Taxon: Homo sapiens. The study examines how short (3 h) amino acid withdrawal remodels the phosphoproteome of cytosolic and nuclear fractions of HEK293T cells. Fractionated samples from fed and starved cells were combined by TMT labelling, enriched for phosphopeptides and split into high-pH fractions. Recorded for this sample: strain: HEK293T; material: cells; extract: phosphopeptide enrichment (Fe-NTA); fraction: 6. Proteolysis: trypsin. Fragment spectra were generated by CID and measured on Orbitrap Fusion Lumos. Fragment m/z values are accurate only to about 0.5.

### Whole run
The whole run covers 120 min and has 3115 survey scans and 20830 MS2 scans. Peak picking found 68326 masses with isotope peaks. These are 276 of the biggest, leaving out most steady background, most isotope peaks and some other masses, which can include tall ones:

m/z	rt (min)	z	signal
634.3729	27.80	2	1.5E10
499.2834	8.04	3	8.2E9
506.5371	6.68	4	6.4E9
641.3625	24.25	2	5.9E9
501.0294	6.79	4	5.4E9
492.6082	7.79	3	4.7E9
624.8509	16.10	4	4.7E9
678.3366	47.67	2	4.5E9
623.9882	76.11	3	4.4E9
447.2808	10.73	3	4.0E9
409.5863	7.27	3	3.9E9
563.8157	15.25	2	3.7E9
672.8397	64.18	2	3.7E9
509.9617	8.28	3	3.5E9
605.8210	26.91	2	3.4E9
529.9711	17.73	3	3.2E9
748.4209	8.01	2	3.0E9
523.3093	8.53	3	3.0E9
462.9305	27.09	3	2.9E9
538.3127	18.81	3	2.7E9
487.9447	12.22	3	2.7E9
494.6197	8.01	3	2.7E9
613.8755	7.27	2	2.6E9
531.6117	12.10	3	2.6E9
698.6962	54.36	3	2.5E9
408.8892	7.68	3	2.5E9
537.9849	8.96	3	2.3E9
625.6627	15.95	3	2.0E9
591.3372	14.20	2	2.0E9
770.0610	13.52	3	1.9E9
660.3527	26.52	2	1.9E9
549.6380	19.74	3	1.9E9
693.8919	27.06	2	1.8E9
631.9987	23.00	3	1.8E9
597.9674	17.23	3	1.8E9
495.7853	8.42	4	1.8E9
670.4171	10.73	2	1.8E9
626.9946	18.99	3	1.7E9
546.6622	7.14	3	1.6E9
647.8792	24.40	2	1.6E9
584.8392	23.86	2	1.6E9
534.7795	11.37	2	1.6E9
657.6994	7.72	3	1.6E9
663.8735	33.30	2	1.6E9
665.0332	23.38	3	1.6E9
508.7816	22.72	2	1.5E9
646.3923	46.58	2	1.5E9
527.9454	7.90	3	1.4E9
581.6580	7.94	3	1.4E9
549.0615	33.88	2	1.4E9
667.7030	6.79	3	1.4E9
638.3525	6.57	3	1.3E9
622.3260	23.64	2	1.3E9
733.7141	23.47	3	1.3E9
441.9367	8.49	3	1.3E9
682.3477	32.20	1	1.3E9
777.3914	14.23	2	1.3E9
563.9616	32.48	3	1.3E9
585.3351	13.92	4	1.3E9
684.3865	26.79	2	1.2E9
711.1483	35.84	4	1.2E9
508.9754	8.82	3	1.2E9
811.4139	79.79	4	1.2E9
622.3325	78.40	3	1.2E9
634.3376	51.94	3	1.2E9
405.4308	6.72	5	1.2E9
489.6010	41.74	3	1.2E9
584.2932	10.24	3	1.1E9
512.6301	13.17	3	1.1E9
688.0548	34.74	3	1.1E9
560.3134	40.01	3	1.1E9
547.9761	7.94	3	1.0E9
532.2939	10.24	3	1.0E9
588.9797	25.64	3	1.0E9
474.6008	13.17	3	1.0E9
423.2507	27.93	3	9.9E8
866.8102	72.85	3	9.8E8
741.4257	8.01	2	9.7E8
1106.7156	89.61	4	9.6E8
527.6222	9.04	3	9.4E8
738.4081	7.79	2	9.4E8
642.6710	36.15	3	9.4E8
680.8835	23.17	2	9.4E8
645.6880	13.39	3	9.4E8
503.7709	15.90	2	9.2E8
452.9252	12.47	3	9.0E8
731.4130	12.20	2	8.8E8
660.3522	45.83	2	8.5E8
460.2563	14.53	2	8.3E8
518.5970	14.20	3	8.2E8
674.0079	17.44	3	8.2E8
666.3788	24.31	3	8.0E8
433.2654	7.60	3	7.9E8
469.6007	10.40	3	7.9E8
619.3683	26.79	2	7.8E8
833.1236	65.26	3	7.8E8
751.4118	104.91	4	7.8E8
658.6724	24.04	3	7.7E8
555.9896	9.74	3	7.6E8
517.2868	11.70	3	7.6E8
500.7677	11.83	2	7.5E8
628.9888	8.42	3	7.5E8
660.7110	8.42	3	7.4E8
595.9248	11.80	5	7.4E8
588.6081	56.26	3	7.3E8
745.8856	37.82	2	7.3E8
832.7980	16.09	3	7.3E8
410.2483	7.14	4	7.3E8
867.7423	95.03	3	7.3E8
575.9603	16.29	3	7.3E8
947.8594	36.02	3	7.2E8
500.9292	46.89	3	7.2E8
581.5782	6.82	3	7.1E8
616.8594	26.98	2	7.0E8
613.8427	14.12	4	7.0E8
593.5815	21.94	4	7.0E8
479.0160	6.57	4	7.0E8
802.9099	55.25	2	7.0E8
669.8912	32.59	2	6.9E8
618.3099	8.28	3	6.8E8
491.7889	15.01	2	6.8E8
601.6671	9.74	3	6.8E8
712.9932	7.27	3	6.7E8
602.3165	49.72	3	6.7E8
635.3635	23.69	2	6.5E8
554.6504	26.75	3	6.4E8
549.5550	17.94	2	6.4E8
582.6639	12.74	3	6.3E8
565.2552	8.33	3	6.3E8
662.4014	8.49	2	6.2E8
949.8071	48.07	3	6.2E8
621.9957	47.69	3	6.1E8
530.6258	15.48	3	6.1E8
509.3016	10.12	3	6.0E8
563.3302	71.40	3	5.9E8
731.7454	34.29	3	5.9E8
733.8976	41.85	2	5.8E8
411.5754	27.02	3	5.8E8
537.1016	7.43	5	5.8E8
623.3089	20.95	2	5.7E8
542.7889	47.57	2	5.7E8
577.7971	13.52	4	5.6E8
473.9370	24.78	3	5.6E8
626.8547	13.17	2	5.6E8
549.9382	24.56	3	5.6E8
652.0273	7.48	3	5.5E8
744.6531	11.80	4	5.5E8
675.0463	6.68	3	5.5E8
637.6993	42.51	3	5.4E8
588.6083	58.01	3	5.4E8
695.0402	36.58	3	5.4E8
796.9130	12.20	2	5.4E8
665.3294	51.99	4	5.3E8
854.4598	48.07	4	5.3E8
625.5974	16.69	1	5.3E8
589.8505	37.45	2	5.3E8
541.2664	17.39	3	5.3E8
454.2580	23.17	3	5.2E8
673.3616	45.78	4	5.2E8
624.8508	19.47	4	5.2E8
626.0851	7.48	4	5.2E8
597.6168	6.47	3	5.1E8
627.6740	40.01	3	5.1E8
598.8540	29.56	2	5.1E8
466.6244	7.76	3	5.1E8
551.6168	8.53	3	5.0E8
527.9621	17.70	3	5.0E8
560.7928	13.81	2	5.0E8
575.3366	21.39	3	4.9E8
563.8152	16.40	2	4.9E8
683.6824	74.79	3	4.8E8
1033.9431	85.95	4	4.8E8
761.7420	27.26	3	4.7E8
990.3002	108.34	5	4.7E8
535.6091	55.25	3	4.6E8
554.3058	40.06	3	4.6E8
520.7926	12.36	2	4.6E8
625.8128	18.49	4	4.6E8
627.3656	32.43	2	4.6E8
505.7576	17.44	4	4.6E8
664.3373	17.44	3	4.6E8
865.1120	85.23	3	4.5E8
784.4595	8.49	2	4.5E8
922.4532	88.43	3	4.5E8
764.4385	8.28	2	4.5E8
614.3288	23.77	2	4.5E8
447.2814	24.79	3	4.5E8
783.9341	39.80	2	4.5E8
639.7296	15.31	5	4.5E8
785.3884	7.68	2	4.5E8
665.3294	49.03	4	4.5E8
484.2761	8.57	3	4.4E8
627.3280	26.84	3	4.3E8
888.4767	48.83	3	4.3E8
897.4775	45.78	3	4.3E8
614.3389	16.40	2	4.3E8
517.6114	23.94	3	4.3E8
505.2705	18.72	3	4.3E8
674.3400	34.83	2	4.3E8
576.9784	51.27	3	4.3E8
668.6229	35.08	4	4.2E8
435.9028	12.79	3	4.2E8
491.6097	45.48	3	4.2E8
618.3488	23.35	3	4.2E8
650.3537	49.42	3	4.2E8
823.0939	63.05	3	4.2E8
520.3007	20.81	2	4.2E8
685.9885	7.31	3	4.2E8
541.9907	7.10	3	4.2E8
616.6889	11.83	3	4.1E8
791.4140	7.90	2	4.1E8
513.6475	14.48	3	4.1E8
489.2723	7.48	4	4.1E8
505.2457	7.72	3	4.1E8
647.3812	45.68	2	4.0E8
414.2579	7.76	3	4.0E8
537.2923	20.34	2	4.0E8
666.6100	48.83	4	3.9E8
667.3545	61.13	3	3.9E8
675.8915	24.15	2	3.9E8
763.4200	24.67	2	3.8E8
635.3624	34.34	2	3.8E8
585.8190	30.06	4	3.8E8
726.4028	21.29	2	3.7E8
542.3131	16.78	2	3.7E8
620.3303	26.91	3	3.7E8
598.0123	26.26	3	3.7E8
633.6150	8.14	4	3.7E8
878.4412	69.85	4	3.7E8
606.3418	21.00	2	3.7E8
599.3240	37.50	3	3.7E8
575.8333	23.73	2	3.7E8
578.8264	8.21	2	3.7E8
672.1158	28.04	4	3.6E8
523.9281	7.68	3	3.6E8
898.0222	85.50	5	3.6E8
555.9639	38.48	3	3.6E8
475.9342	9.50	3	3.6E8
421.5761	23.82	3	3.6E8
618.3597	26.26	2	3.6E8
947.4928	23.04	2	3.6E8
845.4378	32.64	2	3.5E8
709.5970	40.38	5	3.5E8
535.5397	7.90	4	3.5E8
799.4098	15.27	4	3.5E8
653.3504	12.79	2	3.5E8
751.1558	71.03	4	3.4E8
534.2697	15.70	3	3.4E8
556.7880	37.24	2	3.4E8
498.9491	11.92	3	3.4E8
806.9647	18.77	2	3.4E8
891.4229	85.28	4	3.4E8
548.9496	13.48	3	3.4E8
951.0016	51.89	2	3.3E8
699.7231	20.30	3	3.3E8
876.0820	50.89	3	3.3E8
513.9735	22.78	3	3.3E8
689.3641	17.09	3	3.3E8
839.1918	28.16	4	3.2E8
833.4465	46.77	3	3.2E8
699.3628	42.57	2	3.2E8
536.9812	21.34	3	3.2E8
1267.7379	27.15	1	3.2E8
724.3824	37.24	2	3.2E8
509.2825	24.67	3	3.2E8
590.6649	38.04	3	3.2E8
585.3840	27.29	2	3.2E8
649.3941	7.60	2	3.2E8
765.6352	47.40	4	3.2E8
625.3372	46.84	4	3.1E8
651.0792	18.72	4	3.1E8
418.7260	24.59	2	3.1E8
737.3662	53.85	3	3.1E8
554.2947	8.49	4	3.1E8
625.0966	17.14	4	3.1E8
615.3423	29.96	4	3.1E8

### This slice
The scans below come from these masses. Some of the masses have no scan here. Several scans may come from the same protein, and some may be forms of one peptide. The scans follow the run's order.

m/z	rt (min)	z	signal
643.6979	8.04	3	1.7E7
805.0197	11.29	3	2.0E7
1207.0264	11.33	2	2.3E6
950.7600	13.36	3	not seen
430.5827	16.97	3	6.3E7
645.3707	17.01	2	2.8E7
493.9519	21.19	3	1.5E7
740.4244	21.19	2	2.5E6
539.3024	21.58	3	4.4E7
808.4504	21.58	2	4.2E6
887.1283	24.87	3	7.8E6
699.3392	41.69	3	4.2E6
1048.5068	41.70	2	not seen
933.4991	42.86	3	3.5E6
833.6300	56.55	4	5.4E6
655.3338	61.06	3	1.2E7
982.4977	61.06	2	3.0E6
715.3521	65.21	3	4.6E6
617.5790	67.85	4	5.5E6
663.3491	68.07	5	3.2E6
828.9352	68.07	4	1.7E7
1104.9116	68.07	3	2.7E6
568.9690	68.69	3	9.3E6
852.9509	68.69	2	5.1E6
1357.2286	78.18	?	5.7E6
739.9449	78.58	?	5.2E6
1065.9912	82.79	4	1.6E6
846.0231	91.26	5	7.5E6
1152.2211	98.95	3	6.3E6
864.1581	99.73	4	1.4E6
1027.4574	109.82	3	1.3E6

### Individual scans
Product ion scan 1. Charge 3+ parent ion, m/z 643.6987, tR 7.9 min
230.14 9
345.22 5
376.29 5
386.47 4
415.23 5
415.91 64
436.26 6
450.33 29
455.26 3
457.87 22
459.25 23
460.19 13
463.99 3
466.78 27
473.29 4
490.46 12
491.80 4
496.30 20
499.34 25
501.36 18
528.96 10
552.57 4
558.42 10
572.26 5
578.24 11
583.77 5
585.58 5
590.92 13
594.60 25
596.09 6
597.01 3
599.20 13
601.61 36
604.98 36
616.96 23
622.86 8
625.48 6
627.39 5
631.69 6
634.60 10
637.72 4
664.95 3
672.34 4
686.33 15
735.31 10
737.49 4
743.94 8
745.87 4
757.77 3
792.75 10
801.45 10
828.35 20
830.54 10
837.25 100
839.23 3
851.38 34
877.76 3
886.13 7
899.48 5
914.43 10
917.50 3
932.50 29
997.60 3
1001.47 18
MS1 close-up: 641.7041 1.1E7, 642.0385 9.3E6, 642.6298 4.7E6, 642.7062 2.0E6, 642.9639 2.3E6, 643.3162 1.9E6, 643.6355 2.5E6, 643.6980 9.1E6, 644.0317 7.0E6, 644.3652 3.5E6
Fragment ions:
ion	m/z
y1	376.29
y3	830.54
y3++	415.91
y4	997.60
y4++	499.34
y6++	735.31
b1	345.22
b4	932.50
b4++	466.78
b6++	599.20
y4-H3PO4++	450.33
y7-H3PO4++	743.94
b4-H2O	914.43
b4-H2O++	457.87
b5-H3PO4	1001.47
b5-H3PO4++	501.36
Suggested sequence: [TMT6plex]-DDK[TMT6plex]DS[Phospho]PK[TMT6plex]K[TMT6plex] (confidence 0.99)
Source protein: Sodium/potassium-transporting ATPase subunit alpha-3 (ATP1A3, P13637)

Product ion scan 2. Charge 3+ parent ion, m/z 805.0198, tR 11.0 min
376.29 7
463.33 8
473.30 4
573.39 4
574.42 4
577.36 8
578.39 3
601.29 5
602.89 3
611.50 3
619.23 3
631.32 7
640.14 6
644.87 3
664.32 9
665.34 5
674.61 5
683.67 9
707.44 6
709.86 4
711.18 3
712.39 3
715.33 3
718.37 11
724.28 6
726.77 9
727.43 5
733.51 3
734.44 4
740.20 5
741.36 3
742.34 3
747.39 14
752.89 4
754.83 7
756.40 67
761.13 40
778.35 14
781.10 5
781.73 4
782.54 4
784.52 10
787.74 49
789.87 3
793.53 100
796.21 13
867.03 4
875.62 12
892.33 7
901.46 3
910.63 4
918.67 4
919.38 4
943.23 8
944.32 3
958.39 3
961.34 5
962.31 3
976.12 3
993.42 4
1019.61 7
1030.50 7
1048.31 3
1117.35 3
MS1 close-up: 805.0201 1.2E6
Fragment ions:
ion	m/z
y1	376.29
y2	463.33
y3	577.36
y4	664.32
y5	778.35
y7	993.42
y12++	683.67
y13++	726.77
b7	961.34
b8	1048.31
b14++	761.13
b16++	875.62
y3 iso1	578.39
y4 iso1	665.34
b7 iso1	962.31
Suggested sequence: [TMT6plex]-MSGGS[Phospho]TMSSGGGNTNNSNSK[TMT6plex] (confidence 0.60); [TMT6plex]-MS[Phospho]GGSTMSSGGGNTNNSNSK[TMT6plex] (confidence 0.25); [TMT6plex]-MSGGST[Phospho]MSSGGGNTNNSNSK[TMT6plex] (confidence 0.10)
Source protein: LIM domain-binding protein 1 (LDB1, Q86U70)

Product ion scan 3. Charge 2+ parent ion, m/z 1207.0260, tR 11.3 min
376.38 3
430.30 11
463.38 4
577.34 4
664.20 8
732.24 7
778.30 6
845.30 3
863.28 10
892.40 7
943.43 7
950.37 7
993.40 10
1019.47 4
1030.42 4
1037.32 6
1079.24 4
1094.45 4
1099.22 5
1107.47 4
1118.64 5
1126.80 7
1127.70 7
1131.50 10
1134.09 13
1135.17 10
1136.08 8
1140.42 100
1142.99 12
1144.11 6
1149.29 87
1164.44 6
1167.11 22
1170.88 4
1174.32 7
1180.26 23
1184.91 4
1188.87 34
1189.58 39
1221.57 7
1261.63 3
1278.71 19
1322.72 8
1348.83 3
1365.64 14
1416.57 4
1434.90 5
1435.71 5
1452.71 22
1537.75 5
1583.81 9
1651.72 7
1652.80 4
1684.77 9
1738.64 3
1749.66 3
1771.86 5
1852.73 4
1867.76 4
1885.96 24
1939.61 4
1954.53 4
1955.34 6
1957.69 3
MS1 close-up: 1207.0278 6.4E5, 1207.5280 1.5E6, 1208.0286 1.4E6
Fragment ions:
ion	m/z
y1	376.38
y2	463.38
y3	577.34
y4	664.20
y5	778.30
y6	892.40
y7	993.40
y11	1278.71
y12	1365.64
y13	1452.71
y14	1583.81
y15	1684.77
y16	1771.86
y18	1885.96
b16	1749.66
y11-NH3	1261.63
y18-H2O	1867.76
b2-H3PO4	430.30
b6-H3PO4	732.24
b7-H3PO4	863.28
b8-H3PO4	950.37
b8-H2O	1030.42
b9-H3PO4	1037.32
b10-H3PO4	1094.45
b10-H2O	1174.32
b13-H3PO4	1322.72
b15-H3PO4	1537.75
b16-H3PO4	1651.72
b17-H3PO4	1738.64
b18-H3PO4	1852.73
b19-H3PO4	1939.61
b16-H3PO4 iso1	1652.80
Suggested sequence: [TMT6plex]-MS[Phospho]GGSTMSSGGGNTNNSNSK[TMT6plex] (confidence 0.80); [TMT6plex]-MSGGS[Phospho]TMSSGGGNTNNSNSK[TMT6plex] (confidence 0.15)
Source protein: LIM domain-binding protein 1 (LDB1, Q86U70)

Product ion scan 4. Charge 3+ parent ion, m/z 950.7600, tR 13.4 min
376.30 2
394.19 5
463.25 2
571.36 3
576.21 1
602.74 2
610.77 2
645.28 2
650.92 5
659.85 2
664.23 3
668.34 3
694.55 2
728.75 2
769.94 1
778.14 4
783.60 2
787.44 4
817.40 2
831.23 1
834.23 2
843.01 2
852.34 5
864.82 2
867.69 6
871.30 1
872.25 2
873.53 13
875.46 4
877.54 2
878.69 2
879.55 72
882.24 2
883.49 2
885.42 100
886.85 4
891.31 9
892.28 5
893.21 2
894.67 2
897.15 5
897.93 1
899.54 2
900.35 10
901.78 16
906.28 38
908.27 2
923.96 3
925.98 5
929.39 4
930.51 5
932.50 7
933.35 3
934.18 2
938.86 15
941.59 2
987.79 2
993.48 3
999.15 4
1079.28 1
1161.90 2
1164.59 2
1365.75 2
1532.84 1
Fragment ions:
ion	m/z
y4	664.23
y7	993.48
b3	885.42
b5	999.15
b8++	659.85
b14++	929.39
y15-H2O++	873.53
y17-H3PO4++	906.28
b3-H3PO4	787.44
b3-H3PO4++	394.19
b8-H3PO4++	610.77
b16-H3PO4++	987.79
Suggested sequence: [TMT6plex]-K[TMT6plex]MS[Phospho]GGSTMS[Phospho]SGGGNTNNSNSK[TMT6plex] (confidence 0.55); [TMT6plex]-K[TMT6plex]MS[Phospho]GGS[Phospho]TMSSGGGNTNNSNSK[TMT6plex] (confidence 0.10); [TMT6plex]-K[TMT6plex]MS[Phospho]GGSTMSS[Phospho]GGGNTNNSNSK[TMT6plex] (confidence 0.10); [TMT6plex]-K[TMT6plex]MS[Phospho]GGST[Phospho]MSSGGGNTNNSNSK[TMT6plex] (confidence 0.10); something unlisted (confidence 0.15)
Source protein: LIM domain-binding protein 1 (LDB1, Q86U70)

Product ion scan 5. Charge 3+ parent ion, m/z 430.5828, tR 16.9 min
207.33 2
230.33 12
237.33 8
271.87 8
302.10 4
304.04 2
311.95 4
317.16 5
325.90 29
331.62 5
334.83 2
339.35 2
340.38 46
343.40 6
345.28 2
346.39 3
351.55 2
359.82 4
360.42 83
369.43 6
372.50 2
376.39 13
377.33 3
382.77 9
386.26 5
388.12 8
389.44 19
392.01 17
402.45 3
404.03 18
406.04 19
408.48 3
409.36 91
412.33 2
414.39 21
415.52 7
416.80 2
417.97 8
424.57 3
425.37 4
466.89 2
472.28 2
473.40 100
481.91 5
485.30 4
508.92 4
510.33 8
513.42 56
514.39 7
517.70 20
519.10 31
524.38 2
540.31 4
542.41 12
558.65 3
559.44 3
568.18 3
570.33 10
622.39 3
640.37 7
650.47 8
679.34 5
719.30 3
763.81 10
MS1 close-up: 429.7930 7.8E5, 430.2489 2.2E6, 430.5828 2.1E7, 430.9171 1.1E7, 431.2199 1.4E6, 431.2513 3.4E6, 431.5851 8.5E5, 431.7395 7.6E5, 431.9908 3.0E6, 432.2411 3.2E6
Fragment ions:
ion	m/z
y1	376.39
y2	473.40
y3	640.37
y4++	389.44
b1	343.40
b2	414.39
b3	513.42
b4	650.47
b4++	325.90
b5++	409.36
y3-H3PO4	542.41
y3-H2O	622.39
y3-H3PO4++	271.87
y4-H3PO4++	340.38
b5-H3PO4++	360.42
y1 iso1	377.33
b2 iso1	415.52
b3 iso1	514.39
Suggested sequence: [TMT6plex]-IAVHS[Phospho]PK[TMT6plex] (confidence 0.99)
Source protein: DNA helicase MCM9 (MCM9, Q9NXL9)

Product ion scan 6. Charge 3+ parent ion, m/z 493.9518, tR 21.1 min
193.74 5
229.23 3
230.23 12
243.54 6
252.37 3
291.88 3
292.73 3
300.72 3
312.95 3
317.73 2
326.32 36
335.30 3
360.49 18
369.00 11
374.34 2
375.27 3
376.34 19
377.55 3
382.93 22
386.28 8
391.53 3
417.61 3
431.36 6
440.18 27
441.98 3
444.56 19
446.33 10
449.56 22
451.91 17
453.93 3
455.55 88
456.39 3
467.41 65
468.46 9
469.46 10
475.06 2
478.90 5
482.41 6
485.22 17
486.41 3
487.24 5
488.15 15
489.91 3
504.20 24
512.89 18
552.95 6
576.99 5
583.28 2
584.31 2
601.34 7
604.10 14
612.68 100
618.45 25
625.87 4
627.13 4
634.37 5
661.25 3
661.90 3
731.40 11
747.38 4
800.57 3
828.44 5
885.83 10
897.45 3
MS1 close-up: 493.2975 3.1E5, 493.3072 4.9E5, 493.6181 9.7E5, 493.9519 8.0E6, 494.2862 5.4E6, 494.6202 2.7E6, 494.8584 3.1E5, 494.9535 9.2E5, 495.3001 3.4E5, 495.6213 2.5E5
Fragment ions:
ion	m/z
y1	376.34
y2	504.20
y3	618.45
y4	731.40
b1	386.28
b2	485.22
b4++	375.27
b7++	552.95
y3-NH3	601.34
y6-H3PO4	897.45
b2-H2O	467.41
b4-H3PO4++	326.32
b5-H3PO4++	382.93
b6-H3PO4++	440.18
y5++ or y6-H3PO4++	449.56
precursor-H2O+++	488.15
b2-H2O iso1	468.46
b2 iso1	486.41
Suggested sequence: [TMT6plex]-RVPS[Phospho]INQK[TMT6plex] (confidence 0.99)
Source protein: X-linked retinitis pigmentosa GTPase regulator (RPGR, Q92834)

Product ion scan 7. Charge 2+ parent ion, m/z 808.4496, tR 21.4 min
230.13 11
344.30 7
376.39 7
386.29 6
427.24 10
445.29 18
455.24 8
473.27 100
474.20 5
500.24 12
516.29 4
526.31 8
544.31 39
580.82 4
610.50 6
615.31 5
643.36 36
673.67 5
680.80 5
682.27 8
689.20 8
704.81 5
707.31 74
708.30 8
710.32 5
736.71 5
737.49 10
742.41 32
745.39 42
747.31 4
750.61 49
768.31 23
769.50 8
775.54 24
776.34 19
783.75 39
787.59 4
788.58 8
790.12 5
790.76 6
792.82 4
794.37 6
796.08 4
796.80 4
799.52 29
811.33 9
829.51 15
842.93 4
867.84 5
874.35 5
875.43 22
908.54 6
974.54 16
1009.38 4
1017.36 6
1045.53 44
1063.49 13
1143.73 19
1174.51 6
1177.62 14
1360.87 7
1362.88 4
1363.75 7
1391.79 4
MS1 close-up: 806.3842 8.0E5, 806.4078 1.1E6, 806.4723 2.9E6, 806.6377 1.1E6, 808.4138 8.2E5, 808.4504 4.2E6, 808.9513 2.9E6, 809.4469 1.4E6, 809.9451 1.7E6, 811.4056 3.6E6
Fragment ions:
ion	m/z
y2	473.27
y3	610.50
y4	707.31
y5	874.35
b1	344.30
b2	445.29
b3	544.31
b4	643.36
b5	742.41
b8	1143.73
y2-H2O	455.24
y6-H3PO4	875.43
y7-H3PO4	974.54
b2-H2O	427.24
b3-H2O	526.31
b6-H3PO4	811.33
b7-H3PO4	908.54
b8-H3PO4	1045.53
a3	516.29
a4	615.31
precursor-H2O++	799.52
y2 iso1	474.20
y4 iso1	708.30
Suggested sequence: [TMT6plex]-NTVVVS[Phospho]PHPK[TMT6plex] (confidence 0.99)
Source protein: DNA helicase MCM9 (MCM9, Q9NXL9)

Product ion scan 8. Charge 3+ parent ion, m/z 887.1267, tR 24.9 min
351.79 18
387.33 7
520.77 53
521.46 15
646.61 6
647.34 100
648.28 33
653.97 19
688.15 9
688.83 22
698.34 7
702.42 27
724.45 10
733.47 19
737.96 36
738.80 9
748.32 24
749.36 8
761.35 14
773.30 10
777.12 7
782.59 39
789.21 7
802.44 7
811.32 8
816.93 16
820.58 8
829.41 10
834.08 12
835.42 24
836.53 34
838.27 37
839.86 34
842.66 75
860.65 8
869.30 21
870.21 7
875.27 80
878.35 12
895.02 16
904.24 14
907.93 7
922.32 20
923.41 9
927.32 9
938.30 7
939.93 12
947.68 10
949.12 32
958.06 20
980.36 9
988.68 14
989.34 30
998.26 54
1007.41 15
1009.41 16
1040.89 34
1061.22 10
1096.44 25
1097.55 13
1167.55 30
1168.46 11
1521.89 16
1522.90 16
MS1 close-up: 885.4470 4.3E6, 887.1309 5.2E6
Fragment ions:
ion	m/z
y4	647.34
y5	748.32
y6	835.42
y7	922.32
y8	1009.41
y9	1096.44
y10	1167.55
y14	1521.89
y14++	761.35
b2	702.42
b2++	351.79
b3++	387.33
b8++	653.97
b11++	782.59
b13++	869.30
b16++	1007.41
y17-H3PO4++	895.02
b6-H3PO4++	520.77
b10-H3PO4++	698.34
b10-H2O++	737.96
b11-H3PO4++	733.47
b12-H3PO4++	777.12
b12-H2O++	816.93
b13-H3PO4++	820.58
b15-H3PO4++	907.93
b16-H3PO4++	958.06
b3 or b11-H2O++	773.30
y4 iso1	648.28
y5 iso1	749.36
y7 iso1	923.41
y9 iso1	1097.55
y10 iso1	1168.46
y14 iso1	1522.90
Suggested sequence: [TMT6plex]-K[TMT6plex]DAPTS[Phospho]PASVASSSSTPSSK[TMT6plex] (confidence 0.90); [TMT6plex]-K[TMT6plex]DAPT[Phospho]SPASVASSSSTPSSK[TMT6plex] (confidence 0.10)
Source protein: Transducin-like enhancer protein 3 (TLE3, Q04726)

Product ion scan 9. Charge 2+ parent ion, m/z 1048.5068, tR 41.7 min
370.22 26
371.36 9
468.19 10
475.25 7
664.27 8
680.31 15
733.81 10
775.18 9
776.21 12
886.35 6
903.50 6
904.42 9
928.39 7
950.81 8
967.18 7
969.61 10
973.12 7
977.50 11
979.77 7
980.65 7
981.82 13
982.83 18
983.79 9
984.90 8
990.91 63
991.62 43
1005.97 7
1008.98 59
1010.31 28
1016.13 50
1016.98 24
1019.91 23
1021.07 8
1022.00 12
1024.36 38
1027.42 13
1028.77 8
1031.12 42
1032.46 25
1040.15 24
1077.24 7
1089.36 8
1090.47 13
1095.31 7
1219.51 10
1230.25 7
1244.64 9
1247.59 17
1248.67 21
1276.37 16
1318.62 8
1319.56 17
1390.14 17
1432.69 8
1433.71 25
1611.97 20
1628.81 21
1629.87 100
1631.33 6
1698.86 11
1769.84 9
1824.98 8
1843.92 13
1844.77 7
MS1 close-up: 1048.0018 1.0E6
Fragment ions:
ion	m/z
y4	475.25
y6	775.18
y7	903.50
y9	1089.36
y11	1247.59
y12	1318.62
y13	1432.69
y15	1628.81
b2	468.19
b4	664.27
y7-NH3	886.35
b5-H3PO4	680.31
b2-H3PO4 or y3-H2O	370.22
Suggested sequence: [TMT6plex]-AS[Phospho]PVNASASVQNWSVNR (confidence 0.99)
Source protein: Ubiquitin carboxyl-terminal hydrolase 42 (USP42, Q9H9J4)

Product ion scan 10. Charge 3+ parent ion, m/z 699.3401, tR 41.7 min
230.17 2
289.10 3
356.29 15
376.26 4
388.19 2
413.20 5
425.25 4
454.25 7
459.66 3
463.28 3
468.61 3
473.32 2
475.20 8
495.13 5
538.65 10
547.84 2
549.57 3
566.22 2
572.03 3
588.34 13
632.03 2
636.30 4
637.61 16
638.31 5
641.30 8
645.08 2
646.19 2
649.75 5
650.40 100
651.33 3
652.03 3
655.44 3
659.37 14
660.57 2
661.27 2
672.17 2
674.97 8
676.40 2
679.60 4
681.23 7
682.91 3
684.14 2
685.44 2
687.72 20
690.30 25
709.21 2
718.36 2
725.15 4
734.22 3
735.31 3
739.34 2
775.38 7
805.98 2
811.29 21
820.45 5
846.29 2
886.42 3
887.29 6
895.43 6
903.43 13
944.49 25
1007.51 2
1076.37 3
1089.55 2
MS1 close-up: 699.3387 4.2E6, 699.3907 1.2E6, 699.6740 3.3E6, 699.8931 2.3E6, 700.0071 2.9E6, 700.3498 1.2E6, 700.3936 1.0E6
The same neutral mass as scan 9, at another charge and at about the same time. Recurring here: that scan's y4, y6, y7 and y9.
Fragment ions:
ion	m/z
y2	289.10
y4	475.20
y6	775.38
y7	903.43
y9	1089.55
b8	1007.51
b12++	718.36
b13++	811.29
y7-NH3	886.42
b9-H2O++	538.65
b10-H2O++	588.34
Suggested sequence: [TMT6plex]-AS[Phospho]PVNASASVQNWSVNR (confidence 0.98)
Source protein: Ubiquitin carboxyl-terminal hydrolase 42 (USP42, Q9H9J4)

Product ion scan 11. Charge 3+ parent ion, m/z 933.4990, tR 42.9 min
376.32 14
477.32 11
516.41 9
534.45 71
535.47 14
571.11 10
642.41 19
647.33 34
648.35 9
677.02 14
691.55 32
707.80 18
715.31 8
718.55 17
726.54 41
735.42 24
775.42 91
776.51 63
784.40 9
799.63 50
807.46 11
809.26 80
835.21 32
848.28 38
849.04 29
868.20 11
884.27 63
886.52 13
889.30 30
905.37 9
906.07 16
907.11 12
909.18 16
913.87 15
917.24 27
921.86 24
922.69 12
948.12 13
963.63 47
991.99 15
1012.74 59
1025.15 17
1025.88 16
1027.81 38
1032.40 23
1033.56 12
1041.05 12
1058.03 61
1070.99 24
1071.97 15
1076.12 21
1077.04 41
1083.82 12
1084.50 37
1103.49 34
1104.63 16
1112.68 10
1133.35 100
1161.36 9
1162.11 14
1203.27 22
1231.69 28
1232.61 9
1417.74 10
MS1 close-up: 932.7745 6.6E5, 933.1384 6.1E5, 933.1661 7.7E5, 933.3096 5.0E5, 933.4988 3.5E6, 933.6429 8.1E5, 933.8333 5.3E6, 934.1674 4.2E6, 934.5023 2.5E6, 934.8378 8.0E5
Fragment ions:
ion	m/z
y1	376.32
y2	477.32
y3	534.45
y4	647.33
y5	718.55
y6	775.42
y8	1032.40
y9	1103.49
y10	1231.69
y12	1417.74
b2	715.31
b7++	691.55
b10++	848.28
b11++	884.27
b12++	948.12
b13++	1012.74
b14++	1041.05
b15++	1077.04
b16++	1133.35
b7-H3PO4++	642.41
b10-H3PO4++	799.63
b11-H3PO4++	835.21
b13-H3PO4++	963.63
b14-H3PO4++	991.99
b15-H3PO4++	1027.81
b16-H3PO4++	1084.50
b17-H3PO4++	1112.68
b18-H2O++	1203.27
b9++ or b3-H3PO4	784.40
y3 iso1	535.47
y4 iso1	648.35
y8 iso1	1033.56
y9 iso1	1104.63
y10 iso1	1232.61
Suggested sequence: [TMT6plex]-K[TMT6plex]QS[Phospho]EELQSVQAQEGALGTK[TMT6plex] (confidence 0.95)
Source protein: Centromere protein O (CENPO, Q9BU64)

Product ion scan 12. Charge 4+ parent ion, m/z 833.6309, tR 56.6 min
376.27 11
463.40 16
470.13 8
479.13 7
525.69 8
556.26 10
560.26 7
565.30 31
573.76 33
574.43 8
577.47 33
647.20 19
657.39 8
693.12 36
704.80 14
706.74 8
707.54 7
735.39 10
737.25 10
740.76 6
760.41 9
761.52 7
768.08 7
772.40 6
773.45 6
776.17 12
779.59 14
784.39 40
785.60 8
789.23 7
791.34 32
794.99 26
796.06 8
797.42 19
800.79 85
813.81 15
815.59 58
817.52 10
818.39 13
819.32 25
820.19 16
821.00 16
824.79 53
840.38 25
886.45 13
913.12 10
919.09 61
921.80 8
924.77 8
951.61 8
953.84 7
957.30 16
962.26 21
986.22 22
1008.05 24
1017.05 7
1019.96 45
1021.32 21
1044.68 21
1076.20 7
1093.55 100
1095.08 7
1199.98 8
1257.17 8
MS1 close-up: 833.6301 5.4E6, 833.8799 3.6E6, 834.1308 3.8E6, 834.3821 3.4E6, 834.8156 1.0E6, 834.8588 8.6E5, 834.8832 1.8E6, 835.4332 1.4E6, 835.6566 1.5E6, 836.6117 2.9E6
Fragment ions:
ion	m/z
y1	376.27
y2	463.40
y3	577.47
y5	819.32
y8++	573.76
y10++	704.80
y16+++	693.12
b17++	1019.96
b18++	1093.55
b20++	1199.98
b21++	1257.17
y15-H2O++	986.22
b5-NH3	657.39
b14-H3PO4++	791.34
b14++ or b15-H3PO4++	840.38
b9-H3PO4 or b18-H3PO4++	1044.68
y5 iso1	820.19
Suggested sequence: [TMT6plex]-MGQAGST[Phospho]ISNSHAQPFDFPDDNQNSK[TMT6plex] (confidence 0.35); [TMT6plex]-MGQAGS[Phospho]TISNSHAQPFDFPDDNQNSK[TMT6plex] (confidence 0.25); [TMT6plex]-MGQAGSTISNS[Phospho]HAQPFDFPDDNQNSK[TMT6plex] (confidence 0.20); [TMT6plex]-MGQAGSTIS[Phospho]NSHAQPFDFPDDNQNSK[TMT6plex] (confidence 0.20)
Source protein: Gap junction alpha-1 protein (GJA1, P17302)

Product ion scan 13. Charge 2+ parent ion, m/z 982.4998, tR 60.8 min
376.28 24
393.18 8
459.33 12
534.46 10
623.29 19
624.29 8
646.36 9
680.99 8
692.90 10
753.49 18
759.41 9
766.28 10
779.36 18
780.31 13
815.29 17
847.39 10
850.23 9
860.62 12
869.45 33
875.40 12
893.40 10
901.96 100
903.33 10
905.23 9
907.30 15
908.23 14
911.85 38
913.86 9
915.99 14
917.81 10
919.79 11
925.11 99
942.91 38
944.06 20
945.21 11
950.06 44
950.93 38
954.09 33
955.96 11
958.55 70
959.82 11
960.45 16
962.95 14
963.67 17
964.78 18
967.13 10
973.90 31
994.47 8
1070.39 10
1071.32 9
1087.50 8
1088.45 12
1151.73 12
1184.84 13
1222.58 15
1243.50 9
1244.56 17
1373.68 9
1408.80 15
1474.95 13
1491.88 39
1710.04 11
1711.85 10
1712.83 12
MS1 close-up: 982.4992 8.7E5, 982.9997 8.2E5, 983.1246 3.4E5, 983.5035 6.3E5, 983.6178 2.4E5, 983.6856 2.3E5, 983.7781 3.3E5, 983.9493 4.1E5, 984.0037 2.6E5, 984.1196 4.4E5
Fragment ions:
ion	m/z
y1	376.28
b1	393.18
b3	623.29
b5	779.36
b6	907.30
b7	994.47
y2-H3PO4	459.33
y4-H3PO4	759.41
y7-H3PO4	1087.50
y9-H3PO4	1243.50
precursor-H2O++	973.90
b3 iso1	624.29
Suggested sequence: [TMT6plex]-YTEGVQSLNWT[Phospho]K[TMT6plex] (confidence 0.75); [TMT6plex]-YTEGVQS[Phospho]LNWTK[TMT6plex] (confidence 0.15)
Source protein: FACT complex subunit SPT16 (SUPT16H, Q9Y5B9)

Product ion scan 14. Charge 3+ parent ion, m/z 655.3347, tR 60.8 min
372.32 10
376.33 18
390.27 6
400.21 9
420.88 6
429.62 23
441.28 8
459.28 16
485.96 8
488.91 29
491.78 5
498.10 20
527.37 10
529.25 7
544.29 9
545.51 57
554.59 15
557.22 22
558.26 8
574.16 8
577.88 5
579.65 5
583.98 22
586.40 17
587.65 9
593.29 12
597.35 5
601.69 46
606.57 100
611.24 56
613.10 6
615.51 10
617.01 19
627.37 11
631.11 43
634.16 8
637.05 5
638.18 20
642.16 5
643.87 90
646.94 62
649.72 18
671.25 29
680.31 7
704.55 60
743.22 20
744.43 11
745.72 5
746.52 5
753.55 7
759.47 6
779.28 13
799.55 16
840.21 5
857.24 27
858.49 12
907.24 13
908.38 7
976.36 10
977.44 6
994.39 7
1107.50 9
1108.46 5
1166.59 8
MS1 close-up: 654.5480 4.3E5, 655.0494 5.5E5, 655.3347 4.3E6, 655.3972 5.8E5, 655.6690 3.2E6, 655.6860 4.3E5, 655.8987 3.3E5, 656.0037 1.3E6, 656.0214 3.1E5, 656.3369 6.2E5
Fragment ions:
ion	m/z
y1	376.33
y2	557.22
y3	743.22
y3++	372.32
y4	857.24
y6++	529.25
y7++	593.29
y9++	671.25
b4	680.31
b5	779.28
b6	907.24
b7	994.39
b7++	498.10
b8	1107.50
b8++	554.59
b9++	611.24
b10++	704.55
y2-H3PO4	459.28
y4-H3PO4	759.47
y4-NH3	840.21
y7-H3PO4++	544.29
b7-H2O	976.36
b7-H2O++	488.91
b8-H2O++	545.51
b11-H3PO4++	745.72
y2 iso1	558.26
b6 iso1	908.38
b7-H2O iso1	977.44
b8 iso1	1108.46
Suggested sequence: [TMT6plex]-YTEGVQSLNWT[Phospho]K[TMT6plex] (confidence 0.99)
Source protein: FACT complex subunit SPT16 (SUPT16H, Q9Y5B9)

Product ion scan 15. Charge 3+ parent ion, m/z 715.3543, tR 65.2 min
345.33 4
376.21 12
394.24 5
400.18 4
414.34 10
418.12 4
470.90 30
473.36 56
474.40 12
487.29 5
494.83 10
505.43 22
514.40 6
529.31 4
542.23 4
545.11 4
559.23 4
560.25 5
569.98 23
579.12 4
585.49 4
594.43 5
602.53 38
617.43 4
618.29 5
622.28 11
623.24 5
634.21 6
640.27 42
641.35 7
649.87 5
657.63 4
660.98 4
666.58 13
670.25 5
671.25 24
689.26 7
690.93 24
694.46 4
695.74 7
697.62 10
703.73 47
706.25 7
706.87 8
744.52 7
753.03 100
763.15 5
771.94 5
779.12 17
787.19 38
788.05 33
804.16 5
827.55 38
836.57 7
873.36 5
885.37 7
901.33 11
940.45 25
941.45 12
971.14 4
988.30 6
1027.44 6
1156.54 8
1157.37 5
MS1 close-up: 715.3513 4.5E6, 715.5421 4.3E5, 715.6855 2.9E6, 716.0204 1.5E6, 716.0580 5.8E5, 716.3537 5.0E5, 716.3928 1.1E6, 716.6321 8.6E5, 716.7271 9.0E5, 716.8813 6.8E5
Fragment ions:
ion	m/z
y1	376.21
y2	473.36
y3	640.27
y4	787.19
y5	901.33
y6	988.30
y6++	494.83
y7++	559.23
y11++	771.94
b2	487.29
b5++	414.34
b6	940.45
b6++	470.90
b7	1027.44
b7++	514.40
b8	1156.54
b11++	753.03
y3-H3PO4	542.23
y4-H3PO4	689.26
y4-H3PO4++	345.33
b7-H2O++	505.43
b8-H2O++	569.98
y8++ or b3	602.53
b9++ or y3-H2O	622.28
b5 or b12-H2O++	827.55
y2 iso1	474.40
y3 iso1	641.35
b6 iso1	941.45
b8 iso1	1157.37
Suggested sequence: [TMT6plex]-WADPQISESNFS[Phospho]PK[TMT6plex] (confidence 0.99)
Source protein: ADP-ribose pyrophosphatase, mitochondrial (NUDT9, Q9BW91)

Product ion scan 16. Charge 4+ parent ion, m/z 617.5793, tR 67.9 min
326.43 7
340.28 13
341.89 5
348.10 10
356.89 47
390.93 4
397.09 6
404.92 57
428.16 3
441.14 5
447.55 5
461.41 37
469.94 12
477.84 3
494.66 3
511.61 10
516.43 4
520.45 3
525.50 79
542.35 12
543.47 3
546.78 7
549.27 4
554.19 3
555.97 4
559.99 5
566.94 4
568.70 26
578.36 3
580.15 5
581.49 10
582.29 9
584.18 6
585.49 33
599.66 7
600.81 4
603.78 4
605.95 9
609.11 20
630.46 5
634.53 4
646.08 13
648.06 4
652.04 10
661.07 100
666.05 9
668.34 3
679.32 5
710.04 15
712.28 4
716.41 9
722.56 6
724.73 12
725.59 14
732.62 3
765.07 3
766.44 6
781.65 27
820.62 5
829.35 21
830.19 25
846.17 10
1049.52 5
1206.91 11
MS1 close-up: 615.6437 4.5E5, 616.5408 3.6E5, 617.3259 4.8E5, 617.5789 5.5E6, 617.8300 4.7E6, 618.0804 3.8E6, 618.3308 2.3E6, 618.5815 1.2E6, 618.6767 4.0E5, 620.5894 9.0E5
Fragment ions:
ion	m/z
y12++	710.04
b4	542.35
b5	679.32
b5++	340.28
b6++	404.92
b7++	461.41
b8	1049.52
b8++	525.50
b10++	630.46
b11++	666.05
b12++	722.56
b14++	829.35
y4-H3PO4	428.16
y5-H3PO4	584.18
y6-H3PO4	712.28
y6-H3PO4++	356.89
y9-H3PO4++	520.45
y10-H3PO4++	555.97
y14-H3PO4++	781.65
y15-H3PO4++	846.17
y12-H3PO4++ or y11++	661.07
b4 iso1	543.47
Suggested sequence: [TMT6plex]-LAAGHELQPLAIVDQRPS[Phospho]SR (confidence 0.55); [TMT6plex]-LAAGHELQPLAIVDQRPSS[Phospho]R (confidence 0.40)
Source protein: Gap junction alpha-1 protein (GJA1, P17302)

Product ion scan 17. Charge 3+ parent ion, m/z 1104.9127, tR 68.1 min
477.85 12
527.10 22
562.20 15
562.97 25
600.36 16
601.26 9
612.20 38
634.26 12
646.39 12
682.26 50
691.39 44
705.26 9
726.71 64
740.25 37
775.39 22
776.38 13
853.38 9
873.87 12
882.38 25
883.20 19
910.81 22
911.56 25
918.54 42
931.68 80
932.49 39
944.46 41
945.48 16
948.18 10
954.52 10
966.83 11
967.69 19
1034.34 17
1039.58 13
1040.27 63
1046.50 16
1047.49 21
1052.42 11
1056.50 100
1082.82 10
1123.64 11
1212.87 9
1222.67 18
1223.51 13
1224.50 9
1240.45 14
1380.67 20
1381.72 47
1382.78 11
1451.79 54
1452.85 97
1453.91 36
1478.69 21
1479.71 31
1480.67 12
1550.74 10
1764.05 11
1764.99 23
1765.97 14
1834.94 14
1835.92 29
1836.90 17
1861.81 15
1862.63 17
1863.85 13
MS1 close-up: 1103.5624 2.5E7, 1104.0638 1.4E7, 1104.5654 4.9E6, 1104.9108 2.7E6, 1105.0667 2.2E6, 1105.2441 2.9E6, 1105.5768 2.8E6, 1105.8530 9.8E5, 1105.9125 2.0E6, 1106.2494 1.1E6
Fragment ions:
ion	m/z
y3	634.26
y4	705.26
y7	944.46
y12	1381.72
y13	1478.69
y17	1764.99
y18	1861.81
y18++	931.68
b4	600.36
b10	1052.42
b11	1123.64
b12	1222.67
b19	1764.05
y14-H3PO4++ or b15++	726.71
y14++ or b16++	775.39
b21++ or y19++	966.83
y21++ or y22-H3PO4++	1046.50
y13-H3PO4 or b14	1380.67
b15 or y14-H3PO4	1451.79
b20 or y19-H3PO4	1834.94
y7 iso1	945.48
b12 iso1	1223.51
y12 iso1	1382.78
y17 iso1	1765.97
y18 iso1	1862.63
Suggested sequence: [TMT6plex]-LASVPAGGAVAVSAAPGSAAPAAGS[Phospho]APAAAEEK[TMT6plex] (confidence 0.98)
Source protein: Large ribosomal subunit protein P2 (RPLP2, P05387)

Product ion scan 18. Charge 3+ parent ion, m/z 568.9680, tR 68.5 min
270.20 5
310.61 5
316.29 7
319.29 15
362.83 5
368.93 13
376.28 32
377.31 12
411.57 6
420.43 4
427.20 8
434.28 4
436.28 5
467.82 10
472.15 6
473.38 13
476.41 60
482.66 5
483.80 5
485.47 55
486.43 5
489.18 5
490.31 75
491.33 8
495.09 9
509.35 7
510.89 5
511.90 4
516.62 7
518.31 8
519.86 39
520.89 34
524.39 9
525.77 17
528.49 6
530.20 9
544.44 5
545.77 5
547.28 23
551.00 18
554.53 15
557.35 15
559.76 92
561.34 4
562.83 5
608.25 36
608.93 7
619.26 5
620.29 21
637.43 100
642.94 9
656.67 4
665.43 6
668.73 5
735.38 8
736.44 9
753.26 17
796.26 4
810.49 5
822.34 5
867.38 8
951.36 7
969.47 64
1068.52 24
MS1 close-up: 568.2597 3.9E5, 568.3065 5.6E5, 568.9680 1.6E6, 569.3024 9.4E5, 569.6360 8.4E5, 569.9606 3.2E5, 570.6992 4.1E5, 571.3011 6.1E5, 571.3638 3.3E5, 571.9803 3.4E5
Fragment ions:
ion	m/z
y1	376.28
y2	490.31
y3	637.43
y3++	319.29
y4	736.44
b5	753.26
b7	969.47
b7++	485.47
b8	1068.52
b9++	608.25
b10++	665.43
y2-NH3	473.38
y3-NH3	620.29
y6-H2O++	467.82
b5-H2O	735.38
b7-H3PO4++	436.28
b7-H2O++	476.41
b8-H2O++	525.77
b9-H3PO4++	559.76
y2 iso1	491.33
Suggested sequence: [TMT6plex]-AAS[Phospho]ITSEVFNK[TMT6plex] (confidence 0.95)
Source protein: FACT complex subunit SPT16 (SUPT16H, Q9Y5B9)

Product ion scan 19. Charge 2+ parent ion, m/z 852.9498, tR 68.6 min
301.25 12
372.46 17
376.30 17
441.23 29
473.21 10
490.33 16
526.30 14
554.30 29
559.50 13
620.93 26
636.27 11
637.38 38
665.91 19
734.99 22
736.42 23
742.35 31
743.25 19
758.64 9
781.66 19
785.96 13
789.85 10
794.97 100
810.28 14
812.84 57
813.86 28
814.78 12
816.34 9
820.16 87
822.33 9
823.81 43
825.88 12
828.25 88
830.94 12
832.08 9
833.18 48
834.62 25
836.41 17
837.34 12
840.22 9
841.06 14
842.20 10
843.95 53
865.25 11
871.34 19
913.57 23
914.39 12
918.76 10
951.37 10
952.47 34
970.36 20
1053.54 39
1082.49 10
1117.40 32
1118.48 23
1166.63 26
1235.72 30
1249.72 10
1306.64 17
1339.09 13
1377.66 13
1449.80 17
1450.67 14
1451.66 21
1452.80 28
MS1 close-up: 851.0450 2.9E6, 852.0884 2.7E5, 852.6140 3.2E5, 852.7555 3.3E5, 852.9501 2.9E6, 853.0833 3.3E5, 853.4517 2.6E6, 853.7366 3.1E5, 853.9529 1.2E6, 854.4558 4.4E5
The same neutral mass as scan 18, at another charge and at about the same time. Recurring here: that scan's y1, y2, y3 and y4.
Fragment ions:
ion	m/z
y1	376.30
y2	490.33
y3	637.38
y4	736.42
y6	952.47
y7	1053.54
y8	1166.63
b1	301.25
y9-H3PO4	1235.72
y10-H3PO4	1306.64
b3-H3PO4	441.23
b4-H3PO4	554.30
b6-H3PO4	742.35
b6-H2O	822.33
b7-H2O	951.37
precursor-H2O++	843.95
b6-H3PO4 iso1	743.25
Suggested sequence: [TMT6plex]-AAS[Phospho]ITSEVFNK[TMT6plex] (confidence 0.99)
Source protein: FACT complex subunit SPT16 (SUPT16H, Q9Y5B9)

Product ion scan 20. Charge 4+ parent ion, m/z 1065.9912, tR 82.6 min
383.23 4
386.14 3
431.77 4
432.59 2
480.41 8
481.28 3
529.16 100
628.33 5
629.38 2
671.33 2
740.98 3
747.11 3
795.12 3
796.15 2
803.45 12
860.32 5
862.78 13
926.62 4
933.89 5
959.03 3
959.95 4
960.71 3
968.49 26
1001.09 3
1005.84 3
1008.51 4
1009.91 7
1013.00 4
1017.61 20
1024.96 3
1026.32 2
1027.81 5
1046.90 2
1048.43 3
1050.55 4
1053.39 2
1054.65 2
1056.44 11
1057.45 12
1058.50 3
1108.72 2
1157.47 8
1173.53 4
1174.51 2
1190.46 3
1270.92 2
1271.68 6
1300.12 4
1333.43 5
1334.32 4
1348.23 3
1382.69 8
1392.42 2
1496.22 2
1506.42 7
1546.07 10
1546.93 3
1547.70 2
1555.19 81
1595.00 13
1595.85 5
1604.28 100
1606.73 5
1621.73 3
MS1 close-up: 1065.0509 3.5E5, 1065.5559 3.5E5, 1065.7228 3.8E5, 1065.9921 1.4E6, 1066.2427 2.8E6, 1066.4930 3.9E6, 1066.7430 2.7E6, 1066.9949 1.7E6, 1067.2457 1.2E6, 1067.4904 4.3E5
Fragment ions:
ion	m/z
y3	386.14
y5	628.33
y6++	383.23
y7++	431.77
y8++	480.41
y9	1056.44
y9++	529.16
y13++	740.98
b12++	803.45
b26++	1546.07
y15-H3PO4	1606.73
y20-H3PO4++	1057.45
y25-H3PO4++	1348.23
b27-NH3++	1595.00
b19-NH3++ or b19-H2O++	1157.47
y5 iso1	629.38
Suggested sequence: [TMT6plex]-TSSQQEINYSTHIFSPGGS[Phospho]PEGS[Phospho]PVLDPPPHLEPNR (confidence 0.35); [TMT6plex]-TSSQQEINYSTHIFS[Phospho]PGGSPEGS[Phospho]PVLDPPPHLEPNR (confidence 0.30); [TMT6plex]-TSSQQEINYSTHIFS[Phospho]PGGS[Phospho]PEGSPVLDPPPHLEPNR (confidence 0.15); something unlisted (confidence 0.20)
Source protein: DNA helicase MCM9 (MCM9, Q9NXL9)

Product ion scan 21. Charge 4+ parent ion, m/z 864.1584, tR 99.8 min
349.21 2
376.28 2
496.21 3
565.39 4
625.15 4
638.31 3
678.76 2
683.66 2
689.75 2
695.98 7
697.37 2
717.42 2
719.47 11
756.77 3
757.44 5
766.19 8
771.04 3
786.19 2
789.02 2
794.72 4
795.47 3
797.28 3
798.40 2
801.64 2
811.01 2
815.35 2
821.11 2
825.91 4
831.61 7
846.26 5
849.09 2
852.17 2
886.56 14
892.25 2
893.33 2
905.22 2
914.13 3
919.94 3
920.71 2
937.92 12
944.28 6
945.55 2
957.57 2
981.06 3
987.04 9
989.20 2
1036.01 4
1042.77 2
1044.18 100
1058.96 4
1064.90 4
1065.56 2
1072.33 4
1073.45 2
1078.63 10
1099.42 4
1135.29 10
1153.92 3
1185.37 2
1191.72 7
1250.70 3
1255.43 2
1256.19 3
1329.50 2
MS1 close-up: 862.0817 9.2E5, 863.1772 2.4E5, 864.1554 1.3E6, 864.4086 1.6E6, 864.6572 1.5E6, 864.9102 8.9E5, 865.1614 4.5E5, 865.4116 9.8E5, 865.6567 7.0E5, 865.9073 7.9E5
Fragment ions:
ion	m/z
y4	496.21
y5	625.15
y7	797.28
y8	944.28
y9	1072.33
b15++	1078.63
b16++	1135.29
b17++	1191.72
b18++	1255.43
y9 iso1	1073.45
Suggested sequence: [TMT6plex]-K[TMT6plex]S[Phospho]PMM[Oxidation]PENAENEGDALLQFTAEFSSR (confidence 0.50); [TMT6plex]-K[TMT6plex]S[Phospho]PM[Oxidation]MPENAENEGDALLQFTAEFSSR (confidence 0.50)
Source protein: FAS-associated factor 1 (FAF1, Q9UNN5)

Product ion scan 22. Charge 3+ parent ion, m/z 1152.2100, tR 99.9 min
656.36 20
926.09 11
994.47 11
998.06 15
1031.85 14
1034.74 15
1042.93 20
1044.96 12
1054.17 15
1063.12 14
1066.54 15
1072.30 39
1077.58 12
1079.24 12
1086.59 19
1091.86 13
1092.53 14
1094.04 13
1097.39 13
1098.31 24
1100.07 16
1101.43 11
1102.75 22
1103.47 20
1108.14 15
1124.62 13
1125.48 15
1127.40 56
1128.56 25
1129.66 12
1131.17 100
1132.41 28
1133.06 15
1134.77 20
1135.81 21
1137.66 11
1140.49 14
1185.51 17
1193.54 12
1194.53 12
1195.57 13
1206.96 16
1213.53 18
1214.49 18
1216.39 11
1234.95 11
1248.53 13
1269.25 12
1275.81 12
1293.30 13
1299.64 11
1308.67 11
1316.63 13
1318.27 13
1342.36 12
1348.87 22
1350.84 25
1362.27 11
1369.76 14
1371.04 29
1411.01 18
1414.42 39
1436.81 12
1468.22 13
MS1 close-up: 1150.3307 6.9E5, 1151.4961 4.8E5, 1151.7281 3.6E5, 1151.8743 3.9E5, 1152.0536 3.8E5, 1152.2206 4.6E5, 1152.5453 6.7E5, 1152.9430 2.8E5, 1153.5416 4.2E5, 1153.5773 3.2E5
Fragment ions:
ion	m/z
y9	1072.30
y10	1185.51
y12	1369.76
y24++	1350.84
b14++	1042.93
b2-H3PO4	656.36
Suggested sequence: [TMT6plex]-K[TMT6plex]S[Phospho]PMM[Oxidation]PENAENEGDALLQFTAEFSSR via the M+1 peak (confidence 0.15); [TMT6plex]-K[TMT6plex]S[Phospho]PM[Oxidation]MPENAENEGDALLQFTAEFSSR via the M+1 peak (confidence 0.10); [TMT6plex]-NHQEVDM[Oxidation]NVVRIC[Carbamidomethyl]FQASYRDQQGQMR (confidence 0.05); something unlisted (confidence 0.70)
Source protein: FAS-associated factor 1 (FAF1, Q9UNN5), if the peptide is right

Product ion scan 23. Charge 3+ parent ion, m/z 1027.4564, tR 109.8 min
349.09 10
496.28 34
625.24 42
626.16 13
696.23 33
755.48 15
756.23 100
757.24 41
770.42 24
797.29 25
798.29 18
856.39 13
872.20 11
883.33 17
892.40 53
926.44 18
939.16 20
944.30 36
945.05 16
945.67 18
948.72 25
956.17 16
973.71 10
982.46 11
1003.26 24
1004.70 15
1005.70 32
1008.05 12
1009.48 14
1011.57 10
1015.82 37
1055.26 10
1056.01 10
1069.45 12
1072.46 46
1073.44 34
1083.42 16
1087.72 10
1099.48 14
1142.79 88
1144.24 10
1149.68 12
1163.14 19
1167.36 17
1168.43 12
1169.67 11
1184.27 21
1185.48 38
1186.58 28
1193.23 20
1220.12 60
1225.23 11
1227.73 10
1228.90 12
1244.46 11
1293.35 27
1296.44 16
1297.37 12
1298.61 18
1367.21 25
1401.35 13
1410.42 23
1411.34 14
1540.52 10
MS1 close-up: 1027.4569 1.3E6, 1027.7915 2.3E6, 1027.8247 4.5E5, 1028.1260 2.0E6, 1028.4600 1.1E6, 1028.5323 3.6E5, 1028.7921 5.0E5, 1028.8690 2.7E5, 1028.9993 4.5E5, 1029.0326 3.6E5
Fragment ions:
ion	m/z
y3	349.09
y4	496.28
y6	696.23
y7	797.29
y8	944.30
y9	1072.46
y10	1185.48
y11	1298.61
y21++	1163.14
b4	756.23
b6	982.46
b8	1167.36
b9	1296.44
b10	1410.42
b11++	770.42
b13++	856.39
b18++	1142.79
b19++	1193.23
y8-H2O	926.44
b8-H3PO4	1069.45
b16-H3PO4++	956.17
b19-H3PO4++	1144.24
b21-H3PO4++	1244.46
y5 or b3	625.24
y22++ or b20++	1228.90
b4 iso1	757.24
y9 iso1	1073.44
b8 iso1	1168.43
y10 iso1	1186.58
b9 iso1	1297.37
b10 iso1	1411.34
Suggested sequence: [TMT6plex]-S[Phospho]PMMPENAENEGDALLQFTAEFSSR (confidence 0.99)
Source protein: FAS-associated factor 1 (FAF1, Q9UNN5)

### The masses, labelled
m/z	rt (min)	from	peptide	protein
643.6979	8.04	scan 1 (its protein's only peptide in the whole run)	[TMT6plex]-DDK[TMT6plex]DS[Phospho]PK[TMT6plex]K[TMT6plex]	ATP1A3 (rests on one peptide)
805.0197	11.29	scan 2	[TMT6plex]-MSGGS[Phospho]TMSSGGGNTNNSNSK[TMT6plex] (site uncertain)	LDB1
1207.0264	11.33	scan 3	[TMT6plex]-MS[Phospho]GGSTMSSGGGNTNNSNSK[TMT6plex] (site uncertain)	LDB1
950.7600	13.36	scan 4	[TMT6plex]-K[TMT6plex]MS[Phospho]GGSTMS[Phospho]SGGGNTNNSNSK[TMT6plex] (site uncertain)	LDB1
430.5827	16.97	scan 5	[TMT6plex]-IAVHS[Phospho]PK[TMT6plex]	MCM9
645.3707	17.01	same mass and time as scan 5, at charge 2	[TMT6plex]-IAVHS[Phospho]PK[TMT6plex]	MCM9
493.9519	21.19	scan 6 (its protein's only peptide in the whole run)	[TMT6plex]-RVPS[Phospho]INQK[TMT6plex]	RPGR (rests on one peptide)
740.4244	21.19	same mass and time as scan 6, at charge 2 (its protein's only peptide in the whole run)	[TMT6plex]-RVPS[Phospho]INQK[TMT6plex]	RPGR (rests on one peptide)
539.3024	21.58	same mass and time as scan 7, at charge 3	[TMT6plex]-NTVVVS[Phospho]PHPK[TMT6plex]	MCM9
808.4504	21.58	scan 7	[TMT6plex]-NTVVVS[Phospho]PHPK[TMT6plex]	MCM9
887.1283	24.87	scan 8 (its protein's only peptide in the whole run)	[TMT6plex]-K[TMT6plex]DAPTS[Phospho]PASVASSSSTPSSK[TMT6plex] (site uncertain)	TLE3 (rests on one peptide)
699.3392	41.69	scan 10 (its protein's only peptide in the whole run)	[TMT6plex]-AS[Phospho]PVNASASVQNWSVNR	USP42 (rests on one peptide)
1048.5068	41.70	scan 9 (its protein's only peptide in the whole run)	[TMT6plex]-AS[Phospho]PVNASASVQNWSVNR	USP42 (rests on one peptide)
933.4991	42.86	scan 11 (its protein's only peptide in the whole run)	[TMT6plex]-K[TMT6plex]QS[Phospho]EELQSVQAQEGALGTK[TMT6plex]	CENPO (rests on one peptide)
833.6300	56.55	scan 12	[TMT6plex]-MGQAGST[Phospho]ISNSHAQPFDFPDDNQNSK[TMT6plex] (site uncertain)	GJA1
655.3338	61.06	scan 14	[TMT6plex]-YTEGVQSLNWT[Phospho]K[TMT6plex]	SUPT16H
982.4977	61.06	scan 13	[TMT6plex]-YTEGVQSLNWT[Phospho]K[TMT6plex] (site uncertain)	SUPT16H
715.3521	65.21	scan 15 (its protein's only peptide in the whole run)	[TMT6plex]-WADPQISESNFS[Phospho]PK[TMT6plex]	NUDT9 (rests on one peptide)
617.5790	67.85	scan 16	[TMT6plex]-LAAGHELQPLAIVDQRPS[Phospho]SR (site uncertain)	GJA1
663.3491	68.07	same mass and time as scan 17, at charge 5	[TMT6plex]-LASVPAGGAVAVSAAPGSAAPAAGS[Phospho]APAAAEEK[TMT6plex]	RPLP2
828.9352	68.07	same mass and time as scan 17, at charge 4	[TMT6plex]-LASVPAGGAVAVSAAPGSAAPAAGS[Phospho]APAAAEEK[TMT6plex]	RPLP2
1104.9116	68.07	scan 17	[TMT6plex]-LASVPAGGAVAVSAAPGSAAPAAGS[Phospho]APAAAEEK[TMT6plex]	RPLP2
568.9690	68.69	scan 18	[TMT6plex]-AAS[Phospho]ITSEVFNK[TMT6plex]	SUPT16H
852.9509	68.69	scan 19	[TMT6plex]-AAS[Phospho]ITSEVFNK[TMT6plex]	SUPT16H
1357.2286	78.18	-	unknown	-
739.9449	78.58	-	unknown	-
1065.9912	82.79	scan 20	[TMT6plex]-TSSQQEINYSTHIFSPGGS[Phospho]PEGS[Phospho]PVLDPPPHLEPNR (site uncertain)	MCM9
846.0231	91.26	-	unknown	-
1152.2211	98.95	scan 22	[TMT6plex]-K[TMT6plex]S[Phospho]PMM[Oxidation]PENAENEGDALLQFTAEFSSR via the M+1 peak (only a guess)	FAF1, if the peptide is right
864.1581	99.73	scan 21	[TMT6plex]-K[TMT6plex]S[Phospho]PMM[Oxidation]PENAENEGDALLQFTAEFSSR (site uncertain)	FAF1
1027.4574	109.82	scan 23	[TMT6plex]-S[Phospho]PMMPENAENEGDALLQFTAEFSSR	FAF1

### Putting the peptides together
- Scans 2, 3 and 4: 2 peptides of LIM domain-binding protein 1 (LDB1, Q86U70). These scans cover residues 300-320 of its 411 residues.
- Scans 5, 7 and 20: 3 peptides of DNA helicase MCM9 (MCM9, Q9NXL9). These scans cover residues 689-724, 757-766 and 948-954 of its 1143 residues.
- Scans 12 and 16: 2 peptides of Gap junction alpha-1 protein (GJA1, P17302). These scans cover residues 320-345 and 347-366 of its 382 residues.
- Scans 13, 14, 18 and 19: 2 peptides of FACT complex subunit SPT16 (SUPT16H, Q9Y5B9). These scans cover residues 186-196 and 893-904 of its 1047 residues.
- Scans 21 and 23: 2 peptides of FAS-associated factor 1 (FAF1, Q9UNN5). These scans cover residues 319-344 of its 650 residues. Scan 22 may belong here too.